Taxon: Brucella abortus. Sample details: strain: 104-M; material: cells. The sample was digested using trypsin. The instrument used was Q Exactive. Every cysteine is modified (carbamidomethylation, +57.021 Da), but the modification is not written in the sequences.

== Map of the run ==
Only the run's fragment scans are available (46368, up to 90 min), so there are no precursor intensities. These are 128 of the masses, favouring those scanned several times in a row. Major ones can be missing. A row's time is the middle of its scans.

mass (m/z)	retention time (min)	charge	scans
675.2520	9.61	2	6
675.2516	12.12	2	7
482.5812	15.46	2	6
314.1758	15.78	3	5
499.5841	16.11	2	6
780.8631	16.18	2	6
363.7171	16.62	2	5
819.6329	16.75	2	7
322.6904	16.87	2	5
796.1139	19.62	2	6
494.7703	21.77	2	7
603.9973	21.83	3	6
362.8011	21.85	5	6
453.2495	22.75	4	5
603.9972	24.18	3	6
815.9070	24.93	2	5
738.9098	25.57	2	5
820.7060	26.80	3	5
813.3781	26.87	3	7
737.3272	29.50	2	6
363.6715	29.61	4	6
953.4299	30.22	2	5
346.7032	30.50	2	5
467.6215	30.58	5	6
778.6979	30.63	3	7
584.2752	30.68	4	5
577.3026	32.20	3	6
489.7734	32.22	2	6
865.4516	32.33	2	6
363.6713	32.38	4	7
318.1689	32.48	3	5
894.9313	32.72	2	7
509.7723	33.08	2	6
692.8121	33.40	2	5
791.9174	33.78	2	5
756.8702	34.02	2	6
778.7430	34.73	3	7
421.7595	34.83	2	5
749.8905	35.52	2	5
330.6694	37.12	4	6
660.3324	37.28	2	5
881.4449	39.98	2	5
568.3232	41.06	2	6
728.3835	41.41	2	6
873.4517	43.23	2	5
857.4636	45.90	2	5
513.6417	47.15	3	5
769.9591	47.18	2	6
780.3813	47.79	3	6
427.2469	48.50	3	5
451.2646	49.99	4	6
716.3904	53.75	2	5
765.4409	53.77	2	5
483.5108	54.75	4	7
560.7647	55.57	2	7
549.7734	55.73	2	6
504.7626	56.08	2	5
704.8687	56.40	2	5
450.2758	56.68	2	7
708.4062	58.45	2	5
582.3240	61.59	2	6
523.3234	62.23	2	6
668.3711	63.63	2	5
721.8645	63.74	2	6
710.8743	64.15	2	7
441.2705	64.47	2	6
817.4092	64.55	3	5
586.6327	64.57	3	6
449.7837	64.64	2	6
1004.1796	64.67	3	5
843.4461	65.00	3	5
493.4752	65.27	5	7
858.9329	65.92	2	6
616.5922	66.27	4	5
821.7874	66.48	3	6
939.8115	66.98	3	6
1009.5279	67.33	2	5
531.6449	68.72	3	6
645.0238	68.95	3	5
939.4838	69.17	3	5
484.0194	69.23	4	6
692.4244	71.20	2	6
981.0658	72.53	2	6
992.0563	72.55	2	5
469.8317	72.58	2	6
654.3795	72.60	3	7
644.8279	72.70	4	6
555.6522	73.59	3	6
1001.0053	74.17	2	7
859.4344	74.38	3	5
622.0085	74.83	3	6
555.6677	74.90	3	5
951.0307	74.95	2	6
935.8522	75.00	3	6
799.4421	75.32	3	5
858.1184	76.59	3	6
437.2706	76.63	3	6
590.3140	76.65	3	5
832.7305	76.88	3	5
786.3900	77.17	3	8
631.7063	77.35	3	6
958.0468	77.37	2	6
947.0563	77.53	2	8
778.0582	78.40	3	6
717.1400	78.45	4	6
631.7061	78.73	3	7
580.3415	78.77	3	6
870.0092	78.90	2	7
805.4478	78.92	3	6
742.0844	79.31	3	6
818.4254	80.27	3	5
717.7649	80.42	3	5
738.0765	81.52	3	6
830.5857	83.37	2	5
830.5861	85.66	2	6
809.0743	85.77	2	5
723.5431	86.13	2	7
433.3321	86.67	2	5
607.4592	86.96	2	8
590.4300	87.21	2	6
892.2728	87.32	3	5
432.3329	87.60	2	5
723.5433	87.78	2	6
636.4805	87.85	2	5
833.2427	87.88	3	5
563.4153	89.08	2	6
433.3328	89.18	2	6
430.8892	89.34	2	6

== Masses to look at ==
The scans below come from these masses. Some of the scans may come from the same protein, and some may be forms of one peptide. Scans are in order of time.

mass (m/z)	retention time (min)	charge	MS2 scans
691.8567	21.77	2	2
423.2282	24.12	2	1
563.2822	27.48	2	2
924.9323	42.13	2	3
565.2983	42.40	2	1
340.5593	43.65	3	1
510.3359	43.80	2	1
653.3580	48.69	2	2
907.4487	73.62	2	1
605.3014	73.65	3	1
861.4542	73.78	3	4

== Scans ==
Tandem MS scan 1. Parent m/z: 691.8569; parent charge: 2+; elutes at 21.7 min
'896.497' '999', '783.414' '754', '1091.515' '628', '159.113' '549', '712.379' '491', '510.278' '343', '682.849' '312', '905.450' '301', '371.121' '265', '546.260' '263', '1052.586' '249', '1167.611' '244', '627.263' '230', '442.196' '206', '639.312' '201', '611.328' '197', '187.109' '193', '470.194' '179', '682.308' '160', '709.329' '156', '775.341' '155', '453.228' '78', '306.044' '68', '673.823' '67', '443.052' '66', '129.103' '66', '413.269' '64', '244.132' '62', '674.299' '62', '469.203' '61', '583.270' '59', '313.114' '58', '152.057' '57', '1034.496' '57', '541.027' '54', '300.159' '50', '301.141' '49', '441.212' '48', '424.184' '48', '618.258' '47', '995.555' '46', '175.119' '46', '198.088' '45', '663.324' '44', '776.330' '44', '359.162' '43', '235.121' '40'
Suggested sequence: QSDGVLATTPHTR (confident)
From: Glycosyl transferase WboA (wboA, Q57DE6)
Ions assigned: [(175.119, "y1"), (510.278, "y4"), (611.328, "y5"), (712.379, "y6"), (783.414, "y7"), (896.497, "y8"), (995.555, "y9"), (1052.586, "y10"), (1167.611, "y11"), (198.088, "b2-H2O"), (313.114, "b3-H2O"), (371.121, "b4-NH3"), (469.203, "b5-H2O"), (470.194, "b5-NH3"), (583.270, "b6-NH3"), (682.849, "precursor-H2O²⁺"), (235.121, "PH internal")]

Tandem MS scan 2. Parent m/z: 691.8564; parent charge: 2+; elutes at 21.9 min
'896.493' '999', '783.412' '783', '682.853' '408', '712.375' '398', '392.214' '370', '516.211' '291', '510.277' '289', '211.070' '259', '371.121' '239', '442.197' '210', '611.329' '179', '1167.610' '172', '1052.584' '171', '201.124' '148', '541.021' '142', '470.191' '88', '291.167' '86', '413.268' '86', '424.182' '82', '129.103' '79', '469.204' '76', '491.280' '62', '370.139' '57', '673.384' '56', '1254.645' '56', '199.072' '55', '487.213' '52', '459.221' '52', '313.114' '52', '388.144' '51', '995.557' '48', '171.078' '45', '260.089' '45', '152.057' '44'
The same precursor as scan 1 and at about the same time. The peaks in common include that scan's y4, y5, y6, y7, y8, y9, y10 and y11.
Suggested sequence: QSDGVLATTPHTR (confident)
From: Glycosyl transferase WboA (wboA, Q57DE6)
Ions assigned: [(510.277, "y4"), (611.329, "y5"), (712.375, "y6"), (783.412, "y7"), (392.214, "y7²⁺"), (896.493, "y8"), (995.557, "y9"), (1052.584, "y10"), (1167.610, "y11"), (1254.645, "y12"), (388.144, "b4"), (487.213, "b5"), (199.072, "b2-NH3"), (313.114, "b3-H2O"), (370.139, "b4-H2O"), (371.121, "b4-NH3"), (469.204, "b5-H2O"), (470.191, "b5-NH3"), (459.221, "a5"), (682.853, "precursor-H2O²⁺"), (260.089, "SDG internal")]

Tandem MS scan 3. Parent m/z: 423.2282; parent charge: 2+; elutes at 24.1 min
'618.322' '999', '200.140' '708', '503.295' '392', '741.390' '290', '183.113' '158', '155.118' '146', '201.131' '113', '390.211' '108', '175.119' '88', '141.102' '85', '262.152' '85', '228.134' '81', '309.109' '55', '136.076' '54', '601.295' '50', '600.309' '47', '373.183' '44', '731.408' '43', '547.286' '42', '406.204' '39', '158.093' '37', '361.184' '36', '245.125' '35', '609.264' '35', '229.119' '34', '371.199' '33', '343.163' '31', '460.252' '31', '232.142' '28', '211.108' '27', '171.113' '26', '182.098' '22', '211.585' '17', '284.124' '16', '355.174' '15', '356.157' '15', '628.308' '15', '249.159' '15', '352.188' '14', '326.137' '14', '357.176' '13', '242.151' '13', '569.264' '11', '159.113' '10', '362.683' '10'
Suggested sequence: NIDLQSR (confident)
From: Glycosyl transferase WboA (wboA, Q57DE6)
Ions assigned: [(175.119, "y1"), (262.152, "y2"), (390.211, "y3"), (503.295, "y4"), (618.322, "y5"), (731.408, "y6"), (228.134, "b2"), (343.163, "b3"), (158.093, "y1-NH3"), (245.125, "y2-NH3"), (373.183, "y3-NH3"), (600.309, "y5-H2O"), (601.295, "y5-NH3"), (211.108, "b2-NH3"), (326.137, "b3-NH3"), (200.140, "a2"), (229.119, "ID internal"), (242.151, "LQ internal"), (357.176, "DLQ internal")]

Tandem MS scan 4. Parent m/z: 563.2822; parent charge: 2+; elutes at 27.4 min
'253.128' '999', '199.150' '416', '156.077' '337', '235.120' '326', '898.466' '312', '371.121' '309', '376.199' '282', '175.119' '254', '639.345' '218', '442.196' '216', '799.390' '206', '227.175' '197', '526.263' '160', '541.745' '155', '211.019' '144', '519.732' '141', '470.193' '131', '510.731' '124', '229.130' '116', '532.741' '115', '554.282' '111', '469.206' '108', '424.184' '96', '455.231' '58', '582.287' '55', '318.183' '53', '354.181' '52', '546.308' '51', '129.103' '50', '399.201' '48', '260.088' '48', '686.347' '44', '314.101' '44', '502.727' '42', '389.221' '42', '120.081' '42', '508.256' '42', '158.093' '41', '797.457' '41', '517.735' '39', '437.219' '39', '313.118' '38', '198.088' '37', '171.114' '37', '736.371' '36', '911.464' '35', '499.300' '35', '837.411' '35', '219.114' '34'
Compared with scan 2, the neutral mass is about 257.15 Da lighter. Moved by the same mass: that scan's y4 to 253.128 (y2 here), y5 to 354.181 (y3 here), y6 to 455.231 (y4 here), y7 to 526.263 (y5 here), y8 to 639.345 (y6 here).
Suggested sequence: QSDGVLATTPH (confident)
From: Glycosyl transferase WboA (wboA, Q57DE6)
Ions assigned: [(156.077, "y1"), (253.128, "y2"), (354.181, "y3"), (455.231, "y4"), (526.263, "y5"), (639.345, "y6"), (235.120, "y2-H2O"), (437.219, "y4-H2O"), (508.256, "y5-H2O"), (389.221, "y8-H2O²⁺"), (198.088, "b2-H2O"), (313.118, "b3-H2O"), (314.101, "b3-NH3"), (371.121, "b4-NH3"), (469.206, "b5-H2O"), (470.193, "b5-NH3"), (582.287, "b6-H2O"), (554.282, "precursor-H2O²⁺"), (260.088, "SDG internal")]

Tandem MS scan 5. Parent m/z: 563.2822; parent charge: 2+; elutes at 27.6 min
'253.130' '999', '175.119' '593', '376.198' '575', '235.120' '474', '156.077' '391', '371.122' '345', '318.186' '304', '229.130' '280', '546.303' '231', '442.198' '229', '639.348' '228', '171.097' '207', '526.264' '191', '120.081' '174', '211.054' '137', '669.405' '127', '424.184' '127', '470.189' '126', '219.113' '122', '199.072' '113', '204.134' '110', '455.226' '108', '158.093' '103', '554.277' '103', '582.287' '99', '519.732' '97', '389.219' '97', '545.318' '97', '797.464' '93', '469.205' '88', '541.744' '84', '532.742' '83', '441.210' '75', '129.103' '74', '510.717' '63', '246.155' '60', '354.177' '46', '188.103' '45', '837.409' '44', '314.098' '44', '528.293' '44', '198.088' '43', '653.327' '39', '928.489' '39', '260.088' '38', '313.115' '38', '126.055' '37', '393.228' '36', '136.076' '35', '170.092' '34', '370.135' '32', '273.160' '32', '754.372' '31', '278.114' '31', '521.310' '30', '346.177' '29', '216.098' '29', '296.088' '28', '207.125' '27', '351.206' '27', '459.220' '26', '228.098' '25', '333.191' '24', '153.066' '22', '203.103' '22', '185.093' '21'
The same precursor as scan 4 and at about the same time. Shared peaks include that scan's y1, y2, y3, y4, y5 and y6.
Suggested sequence: QSDGVLATTPH (confident)
From: Glycosyl transferase WboA (wboA, Q57DE6)
Ions assigned: [(156.077, "y1"), (253.130, "y2"), (354.177, "y3"), (455.226, "y4"), (526.264, "y5"), (639.348, "y6"), (216.098, "b2"), (235.120, "y2-H2O"), (389.219, "y8-H2O²⁺"), (198.088, "b2-H2O"), (199.072, "b2-NH3"), (313.115, "b3-H2O"), (314.098, "b3-NH3"), (370.135, "b4-H2O"), (371.122, "b4-NH3"), (469.205, "b5-H2O"), (470.189, "b5-NH3"), (582.287, "b6-H2O"), (653.327, "b7-H2O"), (754.372, "b8-H2O"), (188.103, "a2"), (554.277, "precursor-H2O²⁺"), (260.088, "SDG internal")]

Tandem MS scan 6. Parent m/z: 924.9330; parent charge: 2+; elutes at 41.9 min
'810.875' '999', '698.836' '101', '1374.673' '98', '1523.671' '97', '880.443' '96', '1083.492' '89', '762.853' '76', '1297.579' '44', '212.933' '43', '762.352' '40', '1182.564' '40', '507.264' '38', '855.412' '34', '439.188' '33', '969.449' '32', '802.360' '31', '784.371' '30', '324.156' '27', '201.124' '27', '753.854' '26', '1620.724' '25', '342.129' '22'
Suggested sequence: EVPPEDVNNANYFQGR (confident)
From: Glycosyl transferase WboA (wboA, Q57DE6)
Ions assigned: [(507.264, "y4"), (784.371, "y6"), (855.412, "y7"), (969.449, "y8"), (1083.492, "y9"), (1182.564, "y10"), (1297.579, "y11"), (1523.671, "y13"), (762.352, "y13²⁺"), (1620.724, "y14"), (810.875, "y14²⁺"), (802.360, "y14-NH3²⁺"), (201.124, "a2"), (324.156, "PPE internal"), (342.129, "PED internal")]

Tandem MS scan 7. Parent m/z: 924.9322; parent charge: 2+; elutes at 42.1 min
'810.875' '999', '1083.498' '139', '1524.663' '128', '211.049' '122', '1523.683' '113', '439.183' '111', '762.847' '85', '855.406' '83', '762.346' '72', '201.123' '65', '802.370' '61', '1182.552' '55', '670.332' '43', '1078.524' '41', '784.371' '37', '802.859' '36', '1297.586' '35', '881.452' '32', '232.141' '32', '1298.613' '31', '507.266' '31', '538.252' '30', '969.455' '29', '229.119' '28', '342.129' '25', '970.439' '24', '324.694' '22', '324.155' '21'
Same precursor as scan 6 and at about the same time. The peaks in common include that scan's y7, y8, y9, y10, y11, y13, y13²⁺ and y14²⁺.
Suggested sequence: EVPPEDVNNANYFQGR (confident)
From: Glycosyl transferase WboA (wboA, Q57DE6)
Ions assigned: [(232.141, "y2"), (507.266, "y4"), (670.332, "y5"), (784.371, "y6"), (855.406, "y7"), (969.455, "y8"), (1083.498, "y9"), (1182.552, "y10"), (1297.586, "y11"), (1523.683, "y13"), (762.346, "y13²⁺"), (810.875, "y14²⁺"), (229.119, "b2"), (802.370, "y14-NH3²⁺"), (201.123, "a2"), (324.155, "PPE internal"), (342.129, "PED internal"), (439.183, "PPED internal"), (538.252, "PPEDV internal"), (762.847, "y13²⁺+i")]

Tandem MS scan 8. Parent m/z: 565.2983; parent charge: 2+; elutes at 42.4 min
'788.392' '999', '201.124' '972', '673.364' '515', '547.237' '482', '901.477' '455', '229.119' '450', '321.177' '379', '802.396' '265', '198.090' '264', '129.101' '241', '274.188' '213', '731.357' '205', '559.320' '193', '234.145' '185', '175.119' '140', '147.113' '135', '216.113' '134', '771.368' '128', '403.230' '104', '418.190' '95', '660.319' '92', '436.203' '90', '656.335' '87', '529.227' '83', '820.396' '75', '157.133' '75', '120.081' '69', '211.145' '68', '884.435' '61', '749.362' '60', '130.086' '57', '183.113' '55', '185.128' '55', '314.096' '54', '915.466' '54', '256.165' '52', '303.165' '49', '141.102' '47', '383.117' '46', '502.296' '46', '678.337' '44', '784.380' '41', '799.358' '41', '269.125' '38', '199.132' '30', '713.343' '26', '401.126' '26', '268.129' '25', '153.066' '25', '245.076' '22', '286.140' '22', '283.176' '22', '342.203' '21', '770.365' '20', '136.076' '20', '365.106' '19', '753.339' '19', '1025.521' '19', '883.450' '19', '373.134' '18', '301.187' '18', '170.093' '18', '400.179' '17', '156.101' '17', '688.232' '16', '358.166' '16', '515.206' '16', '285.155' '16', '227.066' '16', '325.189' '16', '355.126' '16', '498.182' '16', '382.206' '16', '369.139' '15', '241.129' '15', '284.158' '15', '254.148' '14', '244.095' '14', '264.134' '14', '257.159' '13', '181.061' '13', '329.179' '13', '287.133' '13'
Suggested sequence: DLIDNGVEVR (confident)
From: Glycosyl transferase WboA (wboA, Q57DE6)
Ions assigned: [(175.119, "y1"), (274.188, "y2"), (403.230, "y3"), (502.296, "y4"), (559.320, "y5"), (673.364, "y6"), (788.392, "y7"), (901.477, "y8"), (229.119, "b2"), (342.203, "b3"), (257.159, "y2-NH3"), (656.335, "y6-NH3"), (771.368, "y7-NH3"), (201.124, "a2"), (268.129, "GVE-H2O internal"), (286.140, "GVE internal")]

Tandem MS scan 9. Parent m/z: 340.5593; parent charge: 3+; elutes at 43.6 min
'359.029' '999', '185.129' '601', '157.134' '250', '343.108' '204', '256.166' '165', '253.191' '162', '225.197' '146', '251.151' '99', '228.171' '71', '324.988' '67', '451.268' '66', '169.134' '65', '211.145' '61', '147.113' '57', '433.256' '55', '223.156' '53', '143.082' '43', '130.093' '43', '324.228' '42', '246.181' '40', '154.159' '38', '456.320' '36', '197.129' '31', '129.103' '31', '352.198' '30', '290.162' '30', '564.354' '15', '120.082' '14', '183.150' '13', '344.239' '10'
Suggested sequence: HITVILPVK (fairly confident)
From: Glycosyl transferase WboA (wboA, Q57DE6)
Ions assigned: [(147.113, "y1"), (246.181, "y2"), (456.320, "y4"), (251.151, "b2"), (352.198, "b3"), (451.268, "b4"), (564.354, "b5"), (129.103, "y1-H2O"), (228.171, "y2-H2O"), (433.256, "b4-H2O"), (223.156, "a2")]

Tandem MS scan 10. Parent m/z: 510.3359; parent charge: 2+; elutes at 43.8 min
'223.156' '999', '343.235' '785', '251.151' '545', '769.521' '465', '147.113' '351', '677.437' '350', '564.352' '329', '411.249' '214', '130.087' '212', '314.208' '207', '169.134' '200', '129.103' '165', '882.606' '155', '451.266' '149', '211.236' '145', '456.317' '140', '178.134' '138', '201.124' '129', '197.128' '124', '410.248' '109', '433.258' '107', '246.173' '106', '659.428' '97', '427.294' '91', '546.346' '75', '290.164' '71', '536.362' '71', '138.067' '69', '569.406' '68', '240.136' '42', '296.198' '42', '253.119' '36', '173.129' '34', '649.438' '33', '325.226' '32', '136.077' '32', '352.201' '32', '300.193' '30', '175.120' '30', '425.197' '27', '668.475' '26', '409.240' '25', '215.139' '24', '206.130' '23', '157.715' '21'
Same neutral mass as scan 9, in a different charge state and at about the same time. The peaks in common include that scan's b2, b3, b4, b5, y1 and y4.
Suggested sequence: HITVILPVK (confident)
From: Glycosyl transferase WboA (wboA, Q57DE6)
Ions assigned: [(147.113, "y1"), (343.235, "y3"), (456.317, "y4"), (569.406, "y5"), (668.475, "y6"), (769.521, "y7"), (882.606, "y8"), (251.151, "b2"), (352.201, "b3"), (451.266, "b4"), (564.352, "b5"), (677.437, "b6"), (129.103, "y1-H2O"), (130.087, "y1-NH3"), (325.226, "y3-H2O"), (433.258, "b4-H2O"), (546.346, "b5-H2O"), (659.428, "b6-H2O"), (223.156, "a2"), (649.438, "a6"), (169.134, "PV-CO internal"), (173.129, "TV-CO internal"), (197.128, "PV internal"), (201.124, "TV internal"), (215.139, "IT internal"), (296.198, "ITV-H2O internal"), (314.208, "ITV internal"), (427.294, "ITVI internal")]

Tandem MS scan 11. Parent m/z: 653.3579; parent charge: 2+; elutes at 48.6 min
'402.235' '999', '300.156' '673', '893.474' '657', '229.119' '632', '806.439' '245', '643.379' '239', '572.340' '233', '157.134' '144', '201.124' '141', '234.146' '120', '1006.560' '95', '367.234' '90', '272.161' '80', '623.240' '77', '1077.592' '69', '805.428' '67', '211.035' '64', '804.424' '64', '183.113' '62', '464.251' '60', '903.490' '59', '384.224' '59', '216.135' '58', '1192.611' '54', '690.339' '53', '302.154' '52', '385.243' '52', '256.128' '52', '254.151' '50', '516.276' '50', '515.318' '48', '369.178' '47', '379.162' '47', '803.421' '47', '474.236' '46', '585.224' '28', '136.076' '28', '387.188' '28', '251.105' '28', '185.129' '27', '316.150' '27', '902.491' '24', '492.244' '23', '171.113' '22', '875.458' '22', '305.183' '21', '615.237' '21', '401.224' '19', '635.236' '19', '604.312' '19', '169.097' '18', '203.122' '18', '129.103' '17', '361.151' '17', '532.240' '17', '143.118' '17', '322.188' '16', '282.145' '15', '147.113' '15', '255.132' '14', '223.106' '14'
Suggested sequence: LDAISYAGLPASK (confident)
From: Glycosyl transferase WboA (wboA, Q57DE6)
Ions assigned: [(147.113, "y1"), (234.146, "y2"), (305.183, "y3"), (402.235, "y4"), (515.318, "y5"), (572.340, "y6"), (643.379, "y7"), (322.188, "y7²⁺"), (806.439, "y8"), (893.474, "y9"), (1006.560, "y10"), (1077.592, "y11"), (1192.611, "y12"), (229.119, "b2"), (300.156, "b3"), (129.103, "y1-H2O"), (216.135, "y2-H2O"), (384.224, "y4-H2O"), (875.458, "y9-H2O"), (282.145, "b3-H2O"), (201.124, "a2"), (272.161, "a3"), (157.134, "AI-CO internal"), (169.097, "PA internal"), (185.129, "AI internal"), (223.106, "SY-CO internal"), (251.105, "SY internal"), (256.128, "PAS internal"), (379.162, "SYAG internal"), (387.188, "DAIS internal"), (136.076, "immonium Y")]
Probable second peptide in the scan: GLMVVISSPSGAGK (2+, m/z 651.86): b2 171.113, b3 302.154, b4 401.224, y6 516.276, y8 690.339, y10 902.491

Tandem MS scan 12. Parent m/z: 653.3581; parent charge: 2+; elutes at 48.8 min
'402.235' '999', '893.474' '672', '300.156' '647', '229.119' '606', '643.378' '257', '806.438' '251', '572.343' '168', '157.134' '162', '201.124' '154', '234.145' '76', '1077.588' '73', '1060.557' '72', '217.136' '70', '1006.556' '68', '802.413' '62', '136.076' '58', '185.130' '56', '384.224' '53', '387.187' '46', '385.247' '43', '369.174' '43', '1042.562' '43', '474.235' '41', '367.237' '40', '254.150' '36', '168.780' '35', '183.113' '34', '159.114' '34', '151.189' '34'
The same precursor as scan 11 and at about the same time. Shared peaks include that scan's y2, y4, y6, y7, y8, y9, y10 and y11.
Suggested sequence: LDAISYAGLPASK (confident)
From: Glycosyl transferase WboA (wboA, Q57DE6)
Ions assigned: [(234.145, "y2"), (402.235, "y4"), (572.343, "y6"), (643.378, "y7"), (806.438, "y8"), (893.474, "y9"), (1006.556, "y10"), (1077.588, "y11"), (229.119, "b2"), (300.156, "b3"), (384.224, "y4-H2O"), (201.124, "a2"), (157.134, "AI-CO internal"), (185.130, "AI internal"), (387.187, "DAIS internal"), (136.076, "immonium Y")]

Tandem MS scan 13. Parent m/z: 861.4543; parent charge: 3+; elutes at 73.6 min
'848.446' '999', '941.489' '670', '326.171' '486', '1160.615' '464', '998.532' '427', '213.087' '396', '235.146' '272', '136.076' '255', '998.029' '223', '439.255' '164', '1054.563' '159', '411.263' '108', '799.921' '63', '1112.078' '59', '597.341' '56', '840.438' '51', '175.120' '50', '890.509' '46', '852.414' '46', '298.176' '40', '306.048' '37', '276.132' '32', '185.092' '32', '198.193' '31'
Suggested sequence: YVPDIIWPPRPGEGDAEALAFLR (fairly confident)
From: Glycosyl transferase WboA (wboA, Q57DE6)
Ions assigned: [(175.120, "y1"), (890.509, "y8"), (799.921, "y15²⁺"), (848.446, "y16²⁺"), (941.489, "y17²⁺"), (998.029, "y18²⁺"), (1054.563, "y19²⁺"), (1112.078, "y20²⁺"), (1160.615, "y21²⁺"), (235.146, "a2"), (185.092, "PD-CO internal"), (213.087, "PD internal"), (326.171, "PDI internal"), (439.255, "PDII internal"), (136.076, "immonium Y"), (998.532, "y18²⁺+i")]

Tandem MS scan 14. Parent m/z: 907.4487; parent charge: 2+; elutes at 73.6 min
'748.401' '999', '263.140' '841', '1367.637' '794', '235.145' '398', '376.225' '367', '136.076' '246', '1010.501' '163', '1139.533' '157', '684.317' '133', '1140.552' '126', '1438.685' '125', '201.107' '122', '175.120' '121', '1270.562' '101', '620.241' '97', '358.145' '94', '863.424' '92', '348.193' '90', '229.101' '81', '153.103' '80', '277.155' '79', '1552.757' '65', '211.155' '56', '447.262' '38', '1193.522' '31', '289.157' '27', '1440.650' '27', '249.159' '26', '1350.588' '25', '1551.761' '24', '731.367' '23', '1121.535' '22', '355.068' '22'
Suggested sequence: VYLAPMEFDPTFLDR (confident)
From: Glycosyl transferase WboA (wboA, Q57DE6)
Ions assigned: [(175.120, "y1"), (748.401, "y6"), (863.424, "y7"), (1010.501, "y8"), (1139.533, "y9"), (1367.637, "y11"), (684.317, "y11²⁺"), (1438.685, "y12"), (1551.761, "y13"), (263.140, "b2"), (376.225, "b3"), (447.262, "b4"), (731.367, "y6-NH3"), (1121.535, "y9-H2O"), (235.145, "a2"), (201.107, "PM-CO internal"), (229.101, "PM internal"), (249.159, "YL-CO internal"), (277.155, "YL internal"), (348.193, "YLA internal"), (358.145, "PME internal"), (620.241, "PMEFD internal"), (136.076, "immonium Y")]

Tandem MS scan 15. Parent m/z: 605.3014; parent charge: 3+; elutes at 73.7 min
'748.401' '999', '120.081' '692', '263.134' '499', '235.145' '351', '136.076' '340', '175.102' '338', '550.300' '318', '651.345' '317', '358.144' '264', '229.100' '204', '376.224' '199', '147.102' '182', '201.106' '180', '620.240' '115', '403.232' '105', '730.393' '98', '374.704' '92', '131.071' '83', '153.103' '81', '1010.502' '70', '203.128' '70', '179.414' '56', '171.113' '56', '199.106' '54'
The same neutral mass as scan 14, at another charge and at about the same time. The peaks in common include that scan's b3, y6 and y8.
Suggested sequence: VYLAPMEFDPTFLDR (confident)
From: Glycosyl transferase WboA (wboA, Q57DE6)
Ions assigned: [(403.232, "y3"), (550.300, "y4"), (651.345, "y5"), (748.401, "y6"), (374.704, "y6²⁺"), (1010.502, "y8"), (376.224, "b3"), (730.393, "y6-H2O"), (235.145, "a2"), (171.113, "PT-CO internal"), (199.106, "PT internal"), (201.106, "PM-CO internal"), (229.100, "PM internal"), (358.144, "PME internal"), (620.240, "PMEFD internal"), (120.081, "immonium F"), (136.076, "immonium Y")]

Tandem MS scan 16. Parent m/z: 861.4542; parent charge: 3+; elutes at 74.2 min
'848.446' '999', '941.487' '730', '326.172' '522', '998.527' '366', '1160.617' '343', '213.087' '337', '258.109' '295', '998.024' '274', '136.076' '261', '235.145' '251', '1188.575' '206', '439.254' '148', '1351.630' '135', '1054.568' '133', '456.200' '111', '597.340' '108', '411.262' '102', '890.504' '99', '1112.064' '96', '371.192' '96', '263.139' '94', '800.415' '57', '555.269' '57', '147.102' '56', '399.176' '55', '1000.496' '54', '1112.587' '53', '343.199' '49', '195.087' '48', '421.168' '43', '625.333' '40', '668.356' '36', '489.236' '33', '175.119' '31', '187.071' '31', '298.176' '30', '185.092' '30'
Same precursor as scan 13. Shared peaks include scan 13's y1, y8, y16²⁺, y17²⁺, y18²⁺, y19²⁺, y20²⁺ and y21²⁺.
Suggested sequence: YVPDIIWPPRPGEGDAEALAFLR (fairly confident)
From: Glycosyl transferase WboA (wboA, Q57DE6)
Ions assigned: [(175.119, "y1"), (890.504, "y8"), (848.446, "y16²⁺"), (941.487, "y17²⁺"), (998.024, "y18²⁺"), (1054.568, "y19²⁺"), (1112.064, "y20²⁺"), (1160.617, "y21²⁺"), (263.139, "b2"), (235.145, "a2"), (185.092, "PD-CO internal"), (187.071, "GE internal"), (213.087, "PD internal"), (326.172, "PDI internal"), (439.254, "PDII internal"), (625.333, "PDIIW internal"), (136.076, "immonium Y"), (998.527, "y18²⁺+i")]

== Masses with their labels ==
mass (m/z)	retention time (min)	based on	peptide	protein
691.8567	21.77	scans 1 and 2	QSDGVLATTPHTR	wboA
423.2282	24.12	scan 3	NIDLQSR	wboA
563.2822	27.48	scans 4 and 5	QSDGVLATTPH	wboA
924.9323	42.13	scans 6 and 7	EVPPEDVNNANYFQGR	wboA
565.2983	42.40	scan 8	DLIDNGVEVR	wboA
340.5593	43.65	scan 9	HITVILPVK	wboA
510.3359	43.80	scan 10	HITVILPVK	wboA
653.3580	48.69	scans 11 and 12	LDAISYAGLPASK	wboA
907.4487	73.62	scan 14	VYLAPMEFDPTFLDR	wboA
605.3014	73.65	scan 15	VYLAPMEFDPTFLDR	wboA
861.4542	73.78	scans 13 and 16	YVPDIIWPPRPGEGDAEALAFLR	wboA

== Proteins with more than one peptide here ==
- Scans 1, 2, 3, 4, 5, 6, 7, 8, 9, 10, 11, 12, 13, 14, 15 and 16: 9 peptides of Glycosyl transferase WboA (wboA, Q57DE6). These scans cover residues 5-13, 59-68, 74-96 and 142-205 of its 410 residues.